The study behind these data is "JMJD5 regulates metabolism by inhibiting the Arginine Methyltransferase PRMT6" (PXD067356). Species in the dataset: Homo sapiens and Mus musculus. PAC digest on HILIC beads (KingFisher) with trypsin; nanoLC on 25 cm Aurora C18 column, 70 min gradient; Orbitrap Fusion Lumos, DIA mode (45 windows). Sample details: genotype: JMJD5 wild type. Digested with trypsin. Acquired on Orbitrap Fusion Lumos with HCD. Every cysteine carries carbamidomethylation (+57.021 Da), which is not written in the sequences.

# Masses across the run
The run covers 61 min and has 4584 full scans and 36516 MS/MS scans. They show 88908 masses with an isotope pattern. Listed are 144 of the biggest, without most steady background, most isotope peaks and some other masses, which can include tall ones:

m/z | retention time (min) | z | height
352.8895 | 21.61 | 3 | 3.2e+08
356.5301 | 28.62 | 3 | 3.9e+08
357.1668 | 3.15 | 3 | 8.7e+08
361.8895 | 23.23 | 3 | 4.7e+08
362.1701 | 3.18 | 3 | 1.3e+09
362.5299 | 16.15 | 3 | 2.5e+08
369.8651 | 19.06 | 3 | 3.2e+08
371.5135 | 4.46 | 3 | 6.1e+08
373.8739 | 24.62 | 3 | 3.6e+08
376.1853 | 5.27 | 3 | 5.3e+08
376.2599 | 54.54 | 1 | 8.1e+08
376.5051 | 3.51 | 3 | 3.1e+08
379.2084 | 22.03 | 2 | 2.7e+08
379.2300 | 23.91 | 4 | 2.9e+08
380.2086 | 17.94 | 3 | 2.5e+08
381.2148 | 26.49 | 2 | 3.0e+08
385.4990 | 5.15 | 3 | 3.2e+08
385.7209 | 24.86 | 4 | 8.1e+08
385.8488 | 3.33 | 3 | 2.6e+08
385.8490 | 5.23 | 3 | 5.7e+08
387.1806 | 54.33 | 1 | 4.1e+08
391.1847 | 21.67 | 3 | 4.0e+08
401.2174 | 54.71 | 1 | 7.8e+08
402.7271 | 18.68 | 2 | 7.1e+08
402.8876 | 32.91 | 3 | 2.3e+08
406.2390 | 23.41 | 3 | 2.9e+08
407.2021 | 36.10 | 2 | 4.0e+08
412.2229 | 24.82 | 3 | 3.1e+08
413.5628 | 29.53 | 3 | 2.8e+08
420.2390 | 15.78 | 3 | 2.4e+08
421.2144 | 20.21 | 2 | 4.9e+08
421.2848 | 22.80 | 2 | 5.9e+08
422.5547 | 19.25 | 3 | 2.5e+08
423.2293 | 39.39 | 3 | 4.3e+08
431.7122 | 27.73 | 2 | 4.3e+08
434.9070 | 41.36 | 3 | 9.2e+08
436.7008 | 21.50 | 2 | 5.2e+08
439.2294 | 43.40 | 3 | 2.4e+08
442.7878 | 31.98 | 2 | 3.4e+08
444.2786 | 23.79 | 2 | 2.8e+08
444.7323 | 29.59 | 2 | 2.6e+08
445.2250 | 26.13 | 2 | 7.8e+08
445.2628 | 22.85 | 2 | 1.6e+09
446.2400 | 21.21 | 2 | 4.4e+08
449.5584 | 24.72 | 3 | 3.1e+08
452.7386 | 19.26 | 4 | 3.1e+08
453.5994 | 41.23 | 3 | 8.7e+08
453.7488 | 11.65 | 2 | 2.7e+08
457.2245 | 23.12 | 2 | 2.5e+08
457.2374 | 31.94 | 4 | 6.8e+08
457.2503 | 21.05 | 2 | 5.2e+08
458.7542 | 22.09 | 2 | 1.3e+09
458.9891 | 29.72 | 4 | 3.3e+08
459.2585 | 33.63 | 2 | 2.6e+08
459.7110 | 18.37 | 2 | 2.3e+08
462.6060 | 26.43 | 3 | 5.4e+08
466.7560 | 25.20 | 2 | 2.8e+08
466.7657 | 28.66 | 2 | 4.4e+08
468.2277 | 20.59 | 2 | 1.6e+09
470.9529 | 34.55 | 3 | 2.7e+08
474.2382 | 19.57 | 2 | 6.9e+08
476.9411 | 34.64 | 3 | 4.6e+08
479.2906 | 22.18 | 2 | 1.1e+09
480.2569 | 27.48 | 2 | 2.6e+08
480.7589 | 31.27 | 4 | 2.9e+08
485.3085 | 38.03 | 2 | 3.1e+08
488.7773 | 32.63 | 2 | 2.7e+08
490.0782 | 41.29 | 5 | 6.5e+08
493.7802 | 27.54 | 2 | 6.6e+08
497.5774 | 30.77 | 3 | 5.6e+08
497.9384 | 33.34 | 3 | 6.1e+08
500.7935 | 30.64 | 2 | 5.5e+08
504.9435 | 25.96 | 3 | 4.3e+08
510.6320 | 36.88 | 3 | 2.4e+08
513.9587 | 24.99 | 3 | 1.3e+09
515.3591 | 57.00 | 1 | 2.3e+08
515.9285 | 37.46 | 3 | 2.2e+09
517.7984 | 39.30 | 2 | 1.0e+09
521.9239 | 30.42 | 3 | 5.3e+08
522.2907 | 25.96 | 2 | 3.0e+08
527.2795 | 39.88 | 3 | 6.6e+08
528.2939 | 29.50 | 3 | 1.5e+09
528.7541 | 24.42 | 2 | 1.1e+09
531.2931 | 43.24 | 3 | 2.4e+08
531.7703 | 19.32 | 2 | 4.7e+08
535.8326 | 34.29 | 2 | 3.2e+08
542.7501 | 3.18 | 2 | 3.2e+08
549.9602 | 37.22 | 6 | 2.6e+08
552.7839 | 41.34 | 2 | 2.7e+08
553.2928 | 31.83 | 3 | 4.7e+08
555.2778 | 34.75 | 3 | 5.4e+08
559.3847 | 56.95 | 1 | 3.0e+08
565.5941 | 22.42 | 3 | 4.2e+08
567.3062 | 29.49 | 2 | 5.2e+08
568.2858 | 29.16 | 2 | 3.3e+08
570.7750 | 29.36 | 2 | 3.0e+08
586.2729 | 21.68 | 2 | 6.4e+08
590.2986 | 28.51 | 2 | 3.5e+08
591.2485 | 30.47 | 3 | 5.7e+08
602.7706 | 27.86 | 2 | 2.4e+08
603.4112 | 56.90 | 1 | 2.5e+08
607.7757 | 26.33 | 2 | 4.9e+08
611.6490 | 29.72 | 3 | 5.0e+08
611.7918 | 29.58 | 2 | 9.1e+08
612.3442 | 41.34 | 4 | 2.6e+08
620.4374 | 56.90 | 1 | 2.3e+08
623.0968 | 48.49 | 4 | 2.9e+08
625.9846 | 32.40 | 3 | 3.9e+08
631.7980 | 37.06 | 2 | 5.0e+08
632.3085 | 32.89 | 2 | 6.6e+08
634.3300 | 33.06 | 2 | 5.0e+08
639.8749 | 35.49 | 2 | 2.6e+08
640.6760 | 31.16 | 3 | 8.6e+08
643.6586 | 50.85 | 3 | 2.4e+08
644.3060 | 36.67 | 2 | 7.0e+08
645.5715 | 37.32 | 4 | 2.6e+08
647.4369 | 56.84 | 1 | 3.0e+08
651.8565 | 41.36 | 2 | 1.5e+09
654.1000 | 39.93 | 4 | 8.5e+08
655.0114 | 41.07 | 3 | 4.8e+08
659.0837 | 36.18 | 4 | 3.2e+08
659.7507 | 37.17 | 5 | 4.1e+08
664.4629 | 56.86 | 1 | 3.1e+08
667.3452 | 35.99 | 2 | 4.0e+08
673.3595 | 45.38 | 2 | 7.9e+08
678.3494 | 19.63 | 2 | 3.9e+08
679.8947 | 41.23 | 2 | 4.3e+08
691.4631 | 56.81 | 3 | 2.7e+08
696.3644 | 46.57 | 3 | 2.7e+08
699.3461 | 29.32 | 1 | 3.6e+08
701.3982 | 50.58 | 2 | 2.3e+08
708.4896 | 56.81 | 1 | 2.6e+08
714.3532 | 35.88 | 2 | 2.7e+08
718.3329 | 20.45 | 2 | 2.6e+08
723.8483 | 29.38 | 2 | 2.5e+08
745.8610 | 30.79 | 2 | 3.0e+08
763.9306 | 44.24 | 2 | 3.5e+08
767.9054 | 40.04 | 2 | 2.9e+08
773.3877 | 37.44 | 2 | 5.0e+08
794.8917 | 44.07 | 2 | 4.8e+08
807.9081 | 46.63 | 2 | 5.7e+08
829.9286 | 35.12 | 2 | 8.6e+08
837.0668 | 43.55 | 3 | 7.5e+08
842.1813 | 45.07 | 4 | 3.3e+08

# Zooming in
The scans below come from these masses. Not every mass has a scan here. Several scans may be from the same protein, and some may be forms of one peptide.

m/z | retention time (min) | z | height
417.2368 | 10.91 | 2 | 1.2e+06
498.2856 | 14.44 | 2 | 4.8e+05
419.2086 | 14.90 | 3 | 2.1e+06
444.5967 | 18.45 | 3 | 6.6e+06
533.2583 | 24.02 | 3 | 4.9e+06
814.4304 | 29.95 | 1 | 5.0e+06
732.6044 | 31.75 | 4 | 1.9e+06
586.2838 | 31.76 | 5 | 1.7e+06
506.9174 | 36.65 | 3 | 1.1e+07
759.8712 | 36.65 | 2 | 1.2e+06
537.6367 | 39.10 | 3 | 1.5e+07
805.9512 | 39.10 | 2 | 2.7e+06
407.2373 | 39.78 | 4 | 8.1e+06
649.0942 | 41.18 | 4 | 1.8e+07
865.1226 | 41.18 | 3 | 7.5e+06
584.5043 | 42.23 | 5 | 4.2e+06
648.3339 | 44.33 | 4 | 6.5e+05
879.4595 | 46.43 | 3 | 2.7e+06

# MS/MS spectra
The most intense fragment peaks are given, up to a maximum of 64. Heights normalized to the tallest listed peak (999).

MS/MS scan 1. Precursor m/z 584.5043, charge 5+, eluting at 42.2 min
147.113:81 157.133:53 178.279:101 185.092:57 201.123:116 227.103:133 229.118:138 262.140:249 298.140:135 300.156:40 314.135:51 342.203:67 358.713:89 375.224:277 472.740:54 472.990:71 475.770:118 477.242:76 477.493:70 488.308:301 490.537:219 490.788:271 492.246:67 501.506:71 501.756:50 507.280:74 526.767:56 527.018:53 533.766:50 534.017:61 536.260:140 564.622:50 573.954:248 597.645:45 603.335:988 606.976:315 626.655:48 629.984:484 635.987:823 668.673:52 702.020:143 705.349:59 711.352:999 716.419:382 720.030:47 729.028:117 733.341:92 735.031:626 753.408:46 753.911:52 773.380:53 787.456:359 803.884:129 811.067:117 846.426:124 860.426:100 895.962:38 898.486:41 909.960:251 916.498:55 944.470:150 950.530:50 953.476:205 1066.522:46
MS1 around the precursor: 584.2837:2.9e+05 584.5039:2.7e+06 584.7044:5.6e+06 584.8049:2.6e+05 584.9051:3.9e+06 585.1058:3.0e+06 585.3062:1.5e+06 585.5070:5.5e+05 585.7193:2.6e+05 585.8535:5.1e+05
Likeliest peptide: RWENFIHSENRHLVSPEALDLLDK 0.99
Source protein: Casein kinase II subunit alpha' (CSNK2A2, P19784)
Annotation:
ion	m/z
y1	147.113
internal SP	185.092
internal LD-CO	201.123
internal PE	227.103
internal LD	229.118
y2	262.140
internal PEA	298.140
internal ALD	300.156
internal SPE	314.135
internal LDL	342.203
y6²⁺	358.713
y3	375.224
y4	488.308
b7²⁺	492.246
y9²⁺	507.280
b12³⁺	536.260
b13³⁺	573.954
y5	603.335
b14³⁺	606.976
b15³⁺	635.987
a5	705.349
b17³⁺	711.352
y6	716.419
b5	733.341
b18³⁺	735.031
y7	787.456
b12²⁺	803.884
b20³⁺	811.067
b6	846.426
b13²⁺	860.426
y8-H2O	898.486
b14²⁺	909.960
y8	916.498
b15-H2O²⁺	944.470
b15²⁺	953.476
b17²⁺	1066.522

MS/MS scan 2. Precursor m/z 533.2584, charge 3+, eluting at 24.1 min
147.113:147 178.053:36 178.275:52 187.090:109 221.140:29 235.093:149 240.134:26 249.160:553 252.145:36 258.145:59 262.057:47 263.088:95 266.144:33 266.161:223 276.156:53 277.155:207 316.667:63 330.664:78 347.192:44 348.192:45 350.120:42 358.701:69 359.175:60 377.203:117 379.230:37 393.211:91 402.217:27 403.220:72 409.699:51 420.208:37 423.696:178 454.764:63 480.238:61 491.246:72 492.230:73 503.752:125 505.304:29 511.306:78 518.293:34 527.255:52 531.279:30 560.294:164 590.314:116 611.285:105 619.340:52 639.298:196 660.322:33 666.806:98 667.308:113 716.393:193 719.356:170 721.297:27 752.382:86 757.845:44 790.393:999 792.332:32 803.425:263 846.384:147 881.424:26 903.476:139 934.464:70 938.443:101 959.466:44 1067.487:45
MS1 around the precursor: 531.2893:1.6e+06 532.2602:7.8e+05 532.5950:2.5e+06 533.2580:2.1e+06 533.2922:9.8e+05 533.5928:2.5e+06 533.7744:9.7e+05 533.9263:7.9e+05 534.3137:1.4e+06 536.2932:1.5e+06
Likeliest peptide: [Acetyl]-STTVNVDSLAEYEK 0.90
Source protein: 1-phosphatidylinositol 4,5-bisphosphate phosphodiesterase gamma-2 (PLCG2, P16885)
Annotation:
ion	m/z
y1	147.113
y2-H2O	258.145
y2	276.156
y7²⁺	420.208
y9²⁺	527.255
y5	639.298
y6	752.382
b8	846.384
b9	959.466
Looks chimeric with: YLAEVASGEK (2+), giving b2 277.155, b3 348.192, y5 491.246, y6 590.314, y7 719.356, y8 790.393, y9 903.476

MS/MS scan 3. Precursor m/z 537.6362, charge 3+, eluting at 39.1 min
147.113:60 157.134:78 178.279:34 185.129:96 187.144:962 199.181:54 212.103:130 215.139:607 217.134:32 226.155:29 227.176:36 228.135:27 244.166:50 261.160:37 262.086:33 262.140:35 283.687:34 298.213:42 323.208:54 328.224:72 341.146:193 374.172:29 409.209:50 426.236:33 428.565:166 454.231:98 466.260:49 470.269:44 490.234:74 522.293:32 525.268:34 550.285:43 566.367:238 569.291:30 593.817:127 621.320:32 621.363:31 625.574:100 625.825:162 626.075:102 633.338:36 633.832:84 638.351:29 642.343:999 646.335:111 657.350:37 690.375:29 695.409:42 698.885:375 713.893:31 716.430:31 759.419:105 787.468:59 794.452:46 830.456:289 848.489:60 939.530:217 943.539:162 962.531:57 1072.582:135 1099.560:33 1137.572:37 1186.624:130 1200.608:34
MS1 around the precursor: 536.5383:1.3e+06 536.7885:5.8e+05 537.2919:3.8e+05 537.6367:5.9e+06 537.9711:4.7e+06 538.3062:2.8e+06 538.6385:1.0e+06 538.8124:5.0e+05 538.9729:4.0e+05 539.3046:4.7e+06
Likeliest peptide: TLLPNEIAIRPMDK 0.90
Source protein: Outer kinetochore KNL1 complex subunit KNL1 (KNL1, Q8NG31)
Annotation:
ion	m/z
y1	147.113
internal IA-CO	157.134
internal IA	185.129
a2	187.144
internal LL-CO	199.181
internal PN	212.103
b2	215.139
internal LL	227.176
y2	262.140
internal IAI	298.213
b3	328.224
internal PNE	341.146
y11³⁺	428.565
internal LPNE	454.231
y12³⁺	466.260
y4	490.234
b5-NH3	522.293
internal PNEIA	525.268
y10²⁺	593.817
y11-H2O²⁺	633.338
y11-NH3²⁺	633.832
internal PNEIAI	638.351
y11²⁺	642.343
y5	646.335
y12-NH3²⁺	690.375
y12²⁺	698.885
y6	759.419
y7	830.456
y8	943.539
y9	1072.582
y10	1186.624

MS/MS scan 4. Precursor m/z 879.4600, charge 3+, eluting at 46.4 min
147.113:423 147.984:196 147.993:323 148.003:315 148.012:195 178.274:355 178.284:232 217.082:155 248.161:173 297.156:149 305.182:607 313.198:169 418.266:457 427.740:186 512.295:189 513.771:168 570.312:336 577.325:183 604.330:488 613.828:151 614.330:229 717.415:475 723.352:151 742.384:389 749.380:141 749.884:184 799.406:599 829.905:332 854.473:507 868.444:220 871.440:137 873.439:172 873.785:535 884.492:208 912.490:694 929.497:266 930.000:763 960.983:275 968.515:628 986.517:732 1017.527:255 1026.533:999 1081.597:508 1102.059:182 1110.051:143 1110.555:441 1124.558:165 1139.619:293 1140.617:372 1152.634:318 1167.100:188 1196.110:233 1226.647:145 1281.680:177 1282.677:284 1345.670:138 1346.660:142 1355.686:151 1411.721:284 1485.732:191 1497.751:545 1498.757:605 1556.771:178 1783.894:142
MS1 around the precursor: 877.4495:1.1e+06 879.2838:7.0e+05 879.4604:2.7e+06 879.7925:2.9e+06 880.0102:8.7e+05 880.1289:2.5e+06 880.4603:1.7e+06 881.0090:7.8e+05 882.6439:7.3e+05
Likeliest peptide: [Carbamyl]-IRAQTEGINISEEALNHLGEIGTK 0.80
Source protein: RuvB-like 1 (RUVBL1, Q9Y265), if the peptide is right
Annotation:
ion	m/z
y1	147.113
internal SE	217.082
y2	248.161
y3	305.182
b2	313.198
y4	418.266
y8²⁺	427.740
b4	512.295
b9²⁺	513.771
b10²⁺	570.312
y6	604.330
b11²⁺	613.828
b11²⁺ isotope	614.330
y7	717.415
b6	742.384
y14²⁺	749.380
y14²⁺ isotope	749.884
b7	799.406
y8	854.473
precursor-NH3³⁺	873.785
a8	884.492
b8	912.490
y9	968.515
b9	1026.533
y10	1081.597
b20²⁺	1110.051
b10	1139.619
b10 isotope	1140.617
y11	1152.634
b11	1226.647
y12	1281.680
b12	1355.686
y14	1497.751
y14 isotope	1498.757

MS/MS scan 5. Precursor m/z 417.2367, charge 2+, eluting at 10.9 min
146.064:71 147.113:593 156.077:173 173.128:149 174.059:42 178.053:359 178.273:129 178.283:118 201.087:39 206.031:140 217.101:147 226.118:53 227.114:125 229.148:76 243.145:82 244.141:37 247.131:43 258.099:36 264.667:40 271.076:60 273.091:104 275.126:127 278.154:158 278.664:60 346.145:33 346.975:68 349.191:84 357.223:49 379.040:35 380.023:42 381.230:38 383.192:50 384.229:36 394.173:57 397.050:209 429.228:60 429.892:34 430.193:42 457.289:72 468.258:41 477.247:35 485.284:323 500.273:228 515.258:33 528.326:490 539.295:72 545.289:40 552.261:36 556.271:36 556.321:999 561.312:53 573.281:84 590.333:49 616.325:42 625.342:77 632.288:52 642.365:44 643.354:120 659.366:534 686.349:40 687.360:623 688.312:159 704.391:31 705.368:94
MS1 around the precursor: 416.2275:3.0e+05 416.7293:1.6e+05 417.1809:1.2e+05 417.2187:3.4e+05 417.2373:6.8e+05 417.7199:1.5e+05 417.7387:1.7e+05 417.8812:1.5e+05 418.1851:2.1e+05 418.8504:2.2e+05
Likeliest peptide: SRIQAMK 0.95
Source protein: ADP-ribosylation factor-like protein 6-interacting protein 4 (ARL6IP4, Q66PJ3)
Annotation:
ion	m/z
y1	147.113
b2-NH3	227.114
b4²⁺	243.145
b2	244.141
y2	278.154
b5²⁺	278.664
y3	349.191
b3	357.223
a4	457.289
b4-NH3	468.258
y4	477.247
b4	485.284
a5	528.326
b5-NH3	539.295
b5	556.321
y5	590.333
a6	659.366
b6	687.360

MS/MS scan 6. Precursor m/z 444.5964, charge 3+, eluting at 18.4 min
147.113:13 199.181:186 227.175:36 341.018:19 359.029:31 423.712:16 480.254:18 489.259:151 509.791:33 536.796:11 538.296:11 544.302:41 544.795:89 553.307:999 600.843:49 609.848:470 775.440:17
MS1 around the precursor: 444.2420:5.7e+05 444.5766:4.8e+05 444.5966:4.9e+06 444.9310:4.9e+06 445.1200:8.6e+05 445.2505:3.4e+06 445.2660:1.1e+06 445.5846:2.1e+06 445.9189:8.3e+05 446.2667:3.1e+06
Likeliest peptide: LLSSRSASNRLK 0.99
Source protein: Serine/threonine-protein kinase PLK1 (PLK1, P53350)
Annotation:
ion	m/z
y1	147.113
a2	199.181
b2	227.175
y9²⁺	509.791
b10²⁺	536.796
y10-H2O²⁺	544.302
y10-NH3²⁺	544.795
y10²⁺	553.307
y11-H2O²⁺	600.843
y11²⁺	609.848
y7	775.440

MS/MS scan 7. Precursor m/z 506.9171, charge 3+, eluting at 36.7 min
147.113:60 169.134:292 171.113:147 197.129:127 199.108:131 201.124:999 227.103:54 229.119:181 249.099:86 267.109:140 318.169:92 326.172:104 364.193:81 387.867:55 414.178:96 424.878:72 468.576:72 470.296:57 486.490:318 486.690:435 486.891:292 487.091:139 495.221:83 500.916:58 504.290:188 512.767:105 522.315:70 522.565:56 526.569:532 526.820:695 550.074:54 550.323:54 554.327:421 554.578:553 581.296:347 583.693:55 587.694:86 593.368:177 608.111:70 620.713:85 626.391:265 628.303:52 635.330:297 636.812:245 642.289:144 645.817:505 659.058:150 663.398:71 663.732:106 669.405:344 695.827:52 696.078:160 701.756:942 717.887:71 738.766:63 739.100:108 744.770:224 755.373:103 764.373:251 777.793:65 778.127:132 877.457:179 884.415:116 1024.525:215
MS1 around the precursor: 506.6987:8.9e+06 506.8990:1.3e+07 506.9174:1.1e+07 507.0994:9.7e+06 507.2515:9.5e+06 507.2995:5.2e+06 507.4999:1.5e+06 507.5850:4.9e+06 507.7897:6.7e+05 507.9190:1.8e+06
Likeliest peptide: DIEHFLEMSRNK 0.99
Source protein: Striatin-interacting protein 2 (STRIP2, Q9ULQ0)
Annotation:
ion	m/z
y1	147.113
a2	201.124
b2	229.119
y5²⁺	318.169
y9³⁺	387.867
internal EHF	414.178
y11³⁺	468.576
b4	495.221
precursor-H2O³⁺	500.916
y4	504.290
y8²⁺	512.767
y9²⁺	581.296
y5	635.330
y10-H2O²⁺	636.812
b5	642.289
y10²⁺	645.817
b6	755.373
y6	764.373
y7	877.457
b7	884.415
y8	1024.525

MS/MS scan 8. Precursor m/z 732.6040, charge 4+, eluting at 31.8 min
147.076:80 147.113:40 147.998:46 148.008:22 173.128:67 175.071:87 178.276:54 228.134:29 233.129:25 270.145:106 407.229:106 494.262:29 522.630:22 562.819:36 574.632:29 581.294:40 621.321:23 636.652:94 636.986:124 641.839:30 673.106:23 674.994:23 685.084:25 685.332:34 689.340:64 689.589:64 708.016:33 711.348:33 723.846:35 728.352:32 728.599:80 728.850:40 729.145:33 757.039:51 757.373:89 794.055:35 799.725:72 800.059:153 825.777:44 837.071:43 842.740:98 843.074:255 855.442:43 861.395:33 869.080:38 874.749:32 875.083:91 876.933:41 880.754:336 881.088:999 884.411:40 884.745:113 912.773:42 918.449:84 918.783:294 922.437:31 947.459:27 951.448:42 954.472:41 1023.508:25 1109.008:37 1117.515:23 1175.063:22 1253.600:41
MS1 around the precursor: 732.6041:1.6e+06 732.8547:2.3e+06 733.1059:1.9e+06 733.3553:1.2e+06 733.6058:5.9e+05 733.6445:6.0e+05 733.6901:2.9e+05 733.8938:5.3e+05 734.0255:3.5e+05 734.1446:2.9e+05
Likeliest peptide: SSINEQFVDTRQSREMLSTHSSPYK 0.99
Source protein: FERM domain-containing protein 4B (FRMD4B, Q9Y2L6)
Annotation:
ion	m/z
a2	147.076
y1	147.113
b2	175.071
b3-H2O	270.145
y3	407.229
y4	494.262
y5	581.294
y16³⁺	636.652
y16³⁺ isotope	636.986
y17³⁺	674.994
y18³⁺	708.016
precursor-NH3⁴⁺	728.352
precursor-NH3⁴⁺ isotope	728.599
precursor-NH3⁴⁺ 2nd isotope	728.850
y19³⁺	757.039
y19³⁺ isotope	757.373
y20³⁺	799.725
y20³⁺ isotope	800.059
y21³⁺	842.740
y21³⁺ isotope	843.074
y22³⁺	880.754
y22³⁺ isotope	881.088
y23³⁺	918.449
y24³⁺	947.459
y16²⁺	954.472

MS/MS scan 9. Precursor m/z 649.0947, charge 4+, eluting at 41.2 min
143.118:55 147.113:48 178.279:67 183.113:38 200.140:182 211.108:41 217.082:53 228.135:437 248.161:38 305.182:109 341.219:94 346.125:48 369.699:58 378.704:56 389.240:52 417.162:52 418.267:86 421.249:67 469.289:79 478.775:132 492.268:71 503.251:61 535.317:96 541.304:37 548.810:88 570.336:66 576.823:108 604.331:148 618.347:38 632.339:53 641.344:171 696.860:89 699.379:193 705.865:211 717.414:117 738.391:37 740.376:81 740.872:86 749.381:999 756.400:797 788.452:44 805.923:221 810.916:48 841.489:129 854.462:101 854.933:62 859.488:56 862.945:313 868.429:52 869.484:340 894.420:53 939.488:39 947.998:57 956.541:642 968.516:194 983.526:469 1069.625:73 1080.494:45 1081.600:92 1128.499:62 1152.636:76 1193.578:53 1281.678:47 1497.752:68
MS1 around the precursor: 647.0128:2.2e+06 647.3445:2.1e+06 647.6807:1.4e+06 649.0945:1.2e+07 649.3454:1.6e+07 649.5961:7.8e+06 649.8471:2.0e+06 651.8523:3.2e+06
Likeliest peptide: IRAQTEGINISEEALNHLGEIGTK 0.99
Source protein: RuvB-like 1 (RUVBL1, Q9Y265)
Annotation:
ion	m/z
y1	147.113
internal SE	217.082
y2	248.161
y3	305.182
internal SEE	346.125
b7-H2O²⁺	369.699
b7²⁺	378.704
internal SEEA	417.162
y4	418.267
b4	469.289
b9²⁺	492.268
y10²⁺	541.304
b10²⁺	548.810
b5	570.336
y11²⁺	576.823
y6	604.331
y18³⁺	632.339
y12²⁺	641.344
y13-H2O²⁺	696.860
b6	699.379
y13²⁺	705.865
y7	717.414
b7-H2O	738.391
y14-H2O²⁺	740.376
y14-NH3²⁺	740.872
y14²⁺	749.381
b7	756.400
y15²⁺	805.923
a8	841.489
y16²⁺	862.945
b8	869.484
y18-NH3²⁺	939.488
y18²⁺	947.998
y9	968.516
b9	983.526
y10	1081.600
y11	1152.636
y12	1281.678
y14	1497.752
Looks chimeric with: INLPAGILATGEK (2+), giving b2 228.135, b3 341.219, y6 618.347, y8 788.452, y9 859.488, y10 956.541, y11 1069.625

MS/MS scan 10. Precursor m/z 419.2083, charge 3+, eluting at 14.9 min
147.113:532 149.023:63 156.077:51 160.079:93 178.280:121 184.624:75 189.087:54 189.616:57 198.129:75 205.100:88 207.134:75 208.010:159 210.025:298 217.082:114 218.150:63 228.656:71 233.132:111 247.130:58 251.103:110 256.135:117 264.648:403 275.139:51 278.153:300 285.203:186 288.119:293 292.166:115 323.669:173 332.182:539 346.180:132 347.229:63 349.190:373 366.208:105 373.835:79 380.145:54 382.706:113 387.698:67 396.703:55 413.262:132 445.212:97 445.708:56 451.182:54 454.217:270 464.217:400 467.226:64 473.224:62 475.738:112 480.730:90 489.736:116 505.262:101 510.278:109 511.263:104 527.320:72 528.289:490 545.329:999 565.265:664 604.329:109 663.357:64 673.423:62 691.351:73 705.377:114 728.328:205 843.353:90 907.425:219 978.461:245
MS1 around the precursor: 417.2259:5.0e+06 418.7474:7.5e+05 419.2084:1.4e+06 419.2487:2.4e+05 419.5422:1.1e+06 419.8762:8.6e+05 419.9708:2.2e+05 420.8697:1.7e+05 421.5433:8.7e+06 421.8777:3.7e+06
Likeliest peptide: RKQDYTDAMK 0.99
Source protein: FERM domain-containing protein 4B (FRMD4B, Q9Y2L6)
Annotation:
ion	m/z
y1	147.113
internal TD-CO	189.087
b3-H2O²⁺	198.129
b3²⁺	207.134
internal TD	217.082
b4-NH3²⁺	256.135
b4²⁺	264.648
y2	278.153
b2	285.203
internal TDA	288.119
b5²⁺	346.180
y3	349.190
internal DYT	380.145
b6-H2O²⁺	387.698
b6²⁺	396.703
b3	413.262
b7-H2O²⁺	445.212
b7-NH3²⁺	445.708
internal YTDA	451.182
b7²⁺	454.217
y4	464.217
b8-H2O²⁺	480.730
b8²⁺	489.736
b4-H2O	510.278
b4-NH3	511.263
b4	528.289
y5	565.265
a5	663.357
b5	691.351
y6	728.328
y7	843.353
b7	907.425
b8	978.461

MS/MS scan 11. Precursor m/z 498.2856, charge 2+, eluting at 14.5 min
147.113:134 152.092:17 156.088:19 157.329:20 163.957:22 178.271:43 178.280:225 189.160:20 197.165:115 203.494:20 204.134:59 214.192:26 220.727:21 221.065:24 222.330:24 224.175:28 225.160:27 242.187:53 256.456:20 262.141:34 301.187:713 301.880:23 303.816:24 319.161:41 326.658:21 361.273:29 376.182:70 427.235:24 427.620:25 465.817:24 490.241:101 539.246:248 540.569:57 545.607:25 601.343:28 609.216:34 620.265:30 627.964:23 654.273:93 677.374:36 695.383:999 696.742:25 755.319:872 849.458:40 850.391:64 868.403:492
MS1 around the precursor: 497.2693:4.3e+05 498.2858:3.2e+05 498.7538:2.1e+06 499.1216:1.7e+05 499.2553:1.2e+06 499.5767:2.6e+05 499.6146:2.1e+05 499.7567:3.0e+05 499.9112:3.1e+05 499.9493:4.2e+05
Likeliest peptide: LARAPADPGK 0.35
Source protein: Serine/threonine-protein kinase PLK1 (PLK1, P53350), if the peptide is right
Annotation:
ion	m/z
y1	147.113
y2	204.134
y3	301.187
b7-H2O	677.374
b7	695.383
b9	849.458
Looks chimeric with: KITDYGGDK (2+), giving b2 242.187, y2 262.141, y3 319.161, y4 376.182, y5 539.246, y6 654.273, y7 755.319, b8 850.391, y8 868.403

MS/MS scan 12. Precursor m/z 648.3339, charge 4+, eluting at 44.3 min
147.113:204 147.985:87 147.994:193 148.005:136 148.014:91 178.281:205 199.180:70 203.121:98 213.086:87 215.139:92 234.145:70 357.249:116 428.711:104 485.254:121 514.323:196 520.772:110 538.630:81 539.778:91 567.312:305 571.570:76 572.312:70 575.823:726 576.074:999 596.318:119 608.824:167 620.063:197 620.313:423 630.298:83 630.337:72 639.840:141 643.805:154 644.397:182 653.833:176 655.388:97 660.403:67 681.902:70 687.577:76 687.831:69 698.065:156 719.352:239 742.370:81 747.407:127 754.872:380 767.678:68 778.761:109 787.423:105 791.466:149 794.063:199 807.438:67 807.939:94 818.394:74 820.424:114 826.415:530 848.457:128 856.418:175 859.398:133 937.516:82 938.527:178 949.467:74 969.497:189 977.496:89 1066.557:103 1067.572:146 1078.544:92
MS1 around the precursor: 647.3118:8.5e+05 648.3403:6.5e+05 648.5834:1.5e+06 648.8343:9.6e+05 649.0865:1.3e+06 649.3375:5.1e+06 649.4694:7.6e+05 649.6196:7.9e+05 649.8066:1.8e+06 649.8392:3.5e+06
Likeliest peptide: IPSARSLDEIAMDLTETGTQRASK 0.99
Source protein: FERM domain-containing protein 4B (FRMD4B, Q9Y2L6)
Annotation:
ion	m/z
y1	147.113
y2	234.145
b9²⁺	485.254
y10²⁺	539.778
y5-NH3	572.312
y11²⁺	596.318
y23⁴⁺	620.063
y23⁴⁺ isotope	620.313
y12²⁺	653.833
y13²⁺	719.352
y7	747.407
y14²⁺	754.872
y22³⁺	794.063
y23³⁺	826.415
y8	848.457
b9	969.497
y9	977.496
y10	1078.544

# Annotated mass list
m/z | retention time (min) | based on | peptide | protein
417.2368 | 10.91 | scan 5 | SRIQAMK | ARL6IP4
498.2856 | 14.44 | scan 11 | LARAPADPGK (only a guess) | PLK1, if the peptide is right
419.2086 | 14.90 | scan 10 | RKQDYTDAMK | FRMD4B
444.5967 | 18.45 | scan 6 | LLSSRSASNRLK | PLK1
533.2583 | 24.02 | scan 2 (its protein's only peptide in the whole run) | [Acetyl]-STTVNVDSLAEYEK | PLCG2 (rests on one peptide)
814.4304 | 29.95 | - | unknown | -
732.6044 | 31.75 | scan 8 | SSINEQFVDTRQSREMLSTHSSPYK | FRMD4B
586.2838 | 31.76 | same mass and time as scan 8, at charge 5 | SSINEQFVDTRQSREMLSTHSSPYK | FRMD4B
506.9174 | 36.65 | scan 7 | DIEHFLEMSRNK | STRIP2
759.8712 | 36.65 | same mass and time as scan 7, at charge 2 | DIEHFLEMSRNK | STRIP2
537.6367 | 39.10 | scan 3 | TLLPNEIAIRPMDK | KNL1
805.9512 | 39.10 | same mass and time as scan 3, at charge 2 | TLLPNEIAIRPMDK | KNL1
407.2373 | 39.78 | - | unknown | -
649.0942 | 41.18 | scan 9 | IRAQTEGINISEEALNHLGEIGTK | RUVBL1
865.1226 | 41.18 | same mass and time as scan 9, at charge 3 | IRAQTEGINISEEALNHLGEIGTK | RUVBL1
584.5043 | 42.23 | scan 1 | RWENFIHSENRHLVSPEALDLLDK | CSNK2A2
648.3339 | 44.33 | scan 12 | IPSARSLDEIAMDLTETGTQRASK | FRMD4B
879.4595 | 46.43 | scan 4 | [Carbamyl]-IRAQTEGINISEEALNHLGEIGTK (uncertain) | RUVBL1, if the peptide is right

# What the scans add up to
- Scans 8, 10 and 12: 3 peptides of FERM domain-containing protein 4B (FRMD4B, Q9Y2L6). These scans cover residues 367-390, 534-543 and 627-651 of its 1034 residues.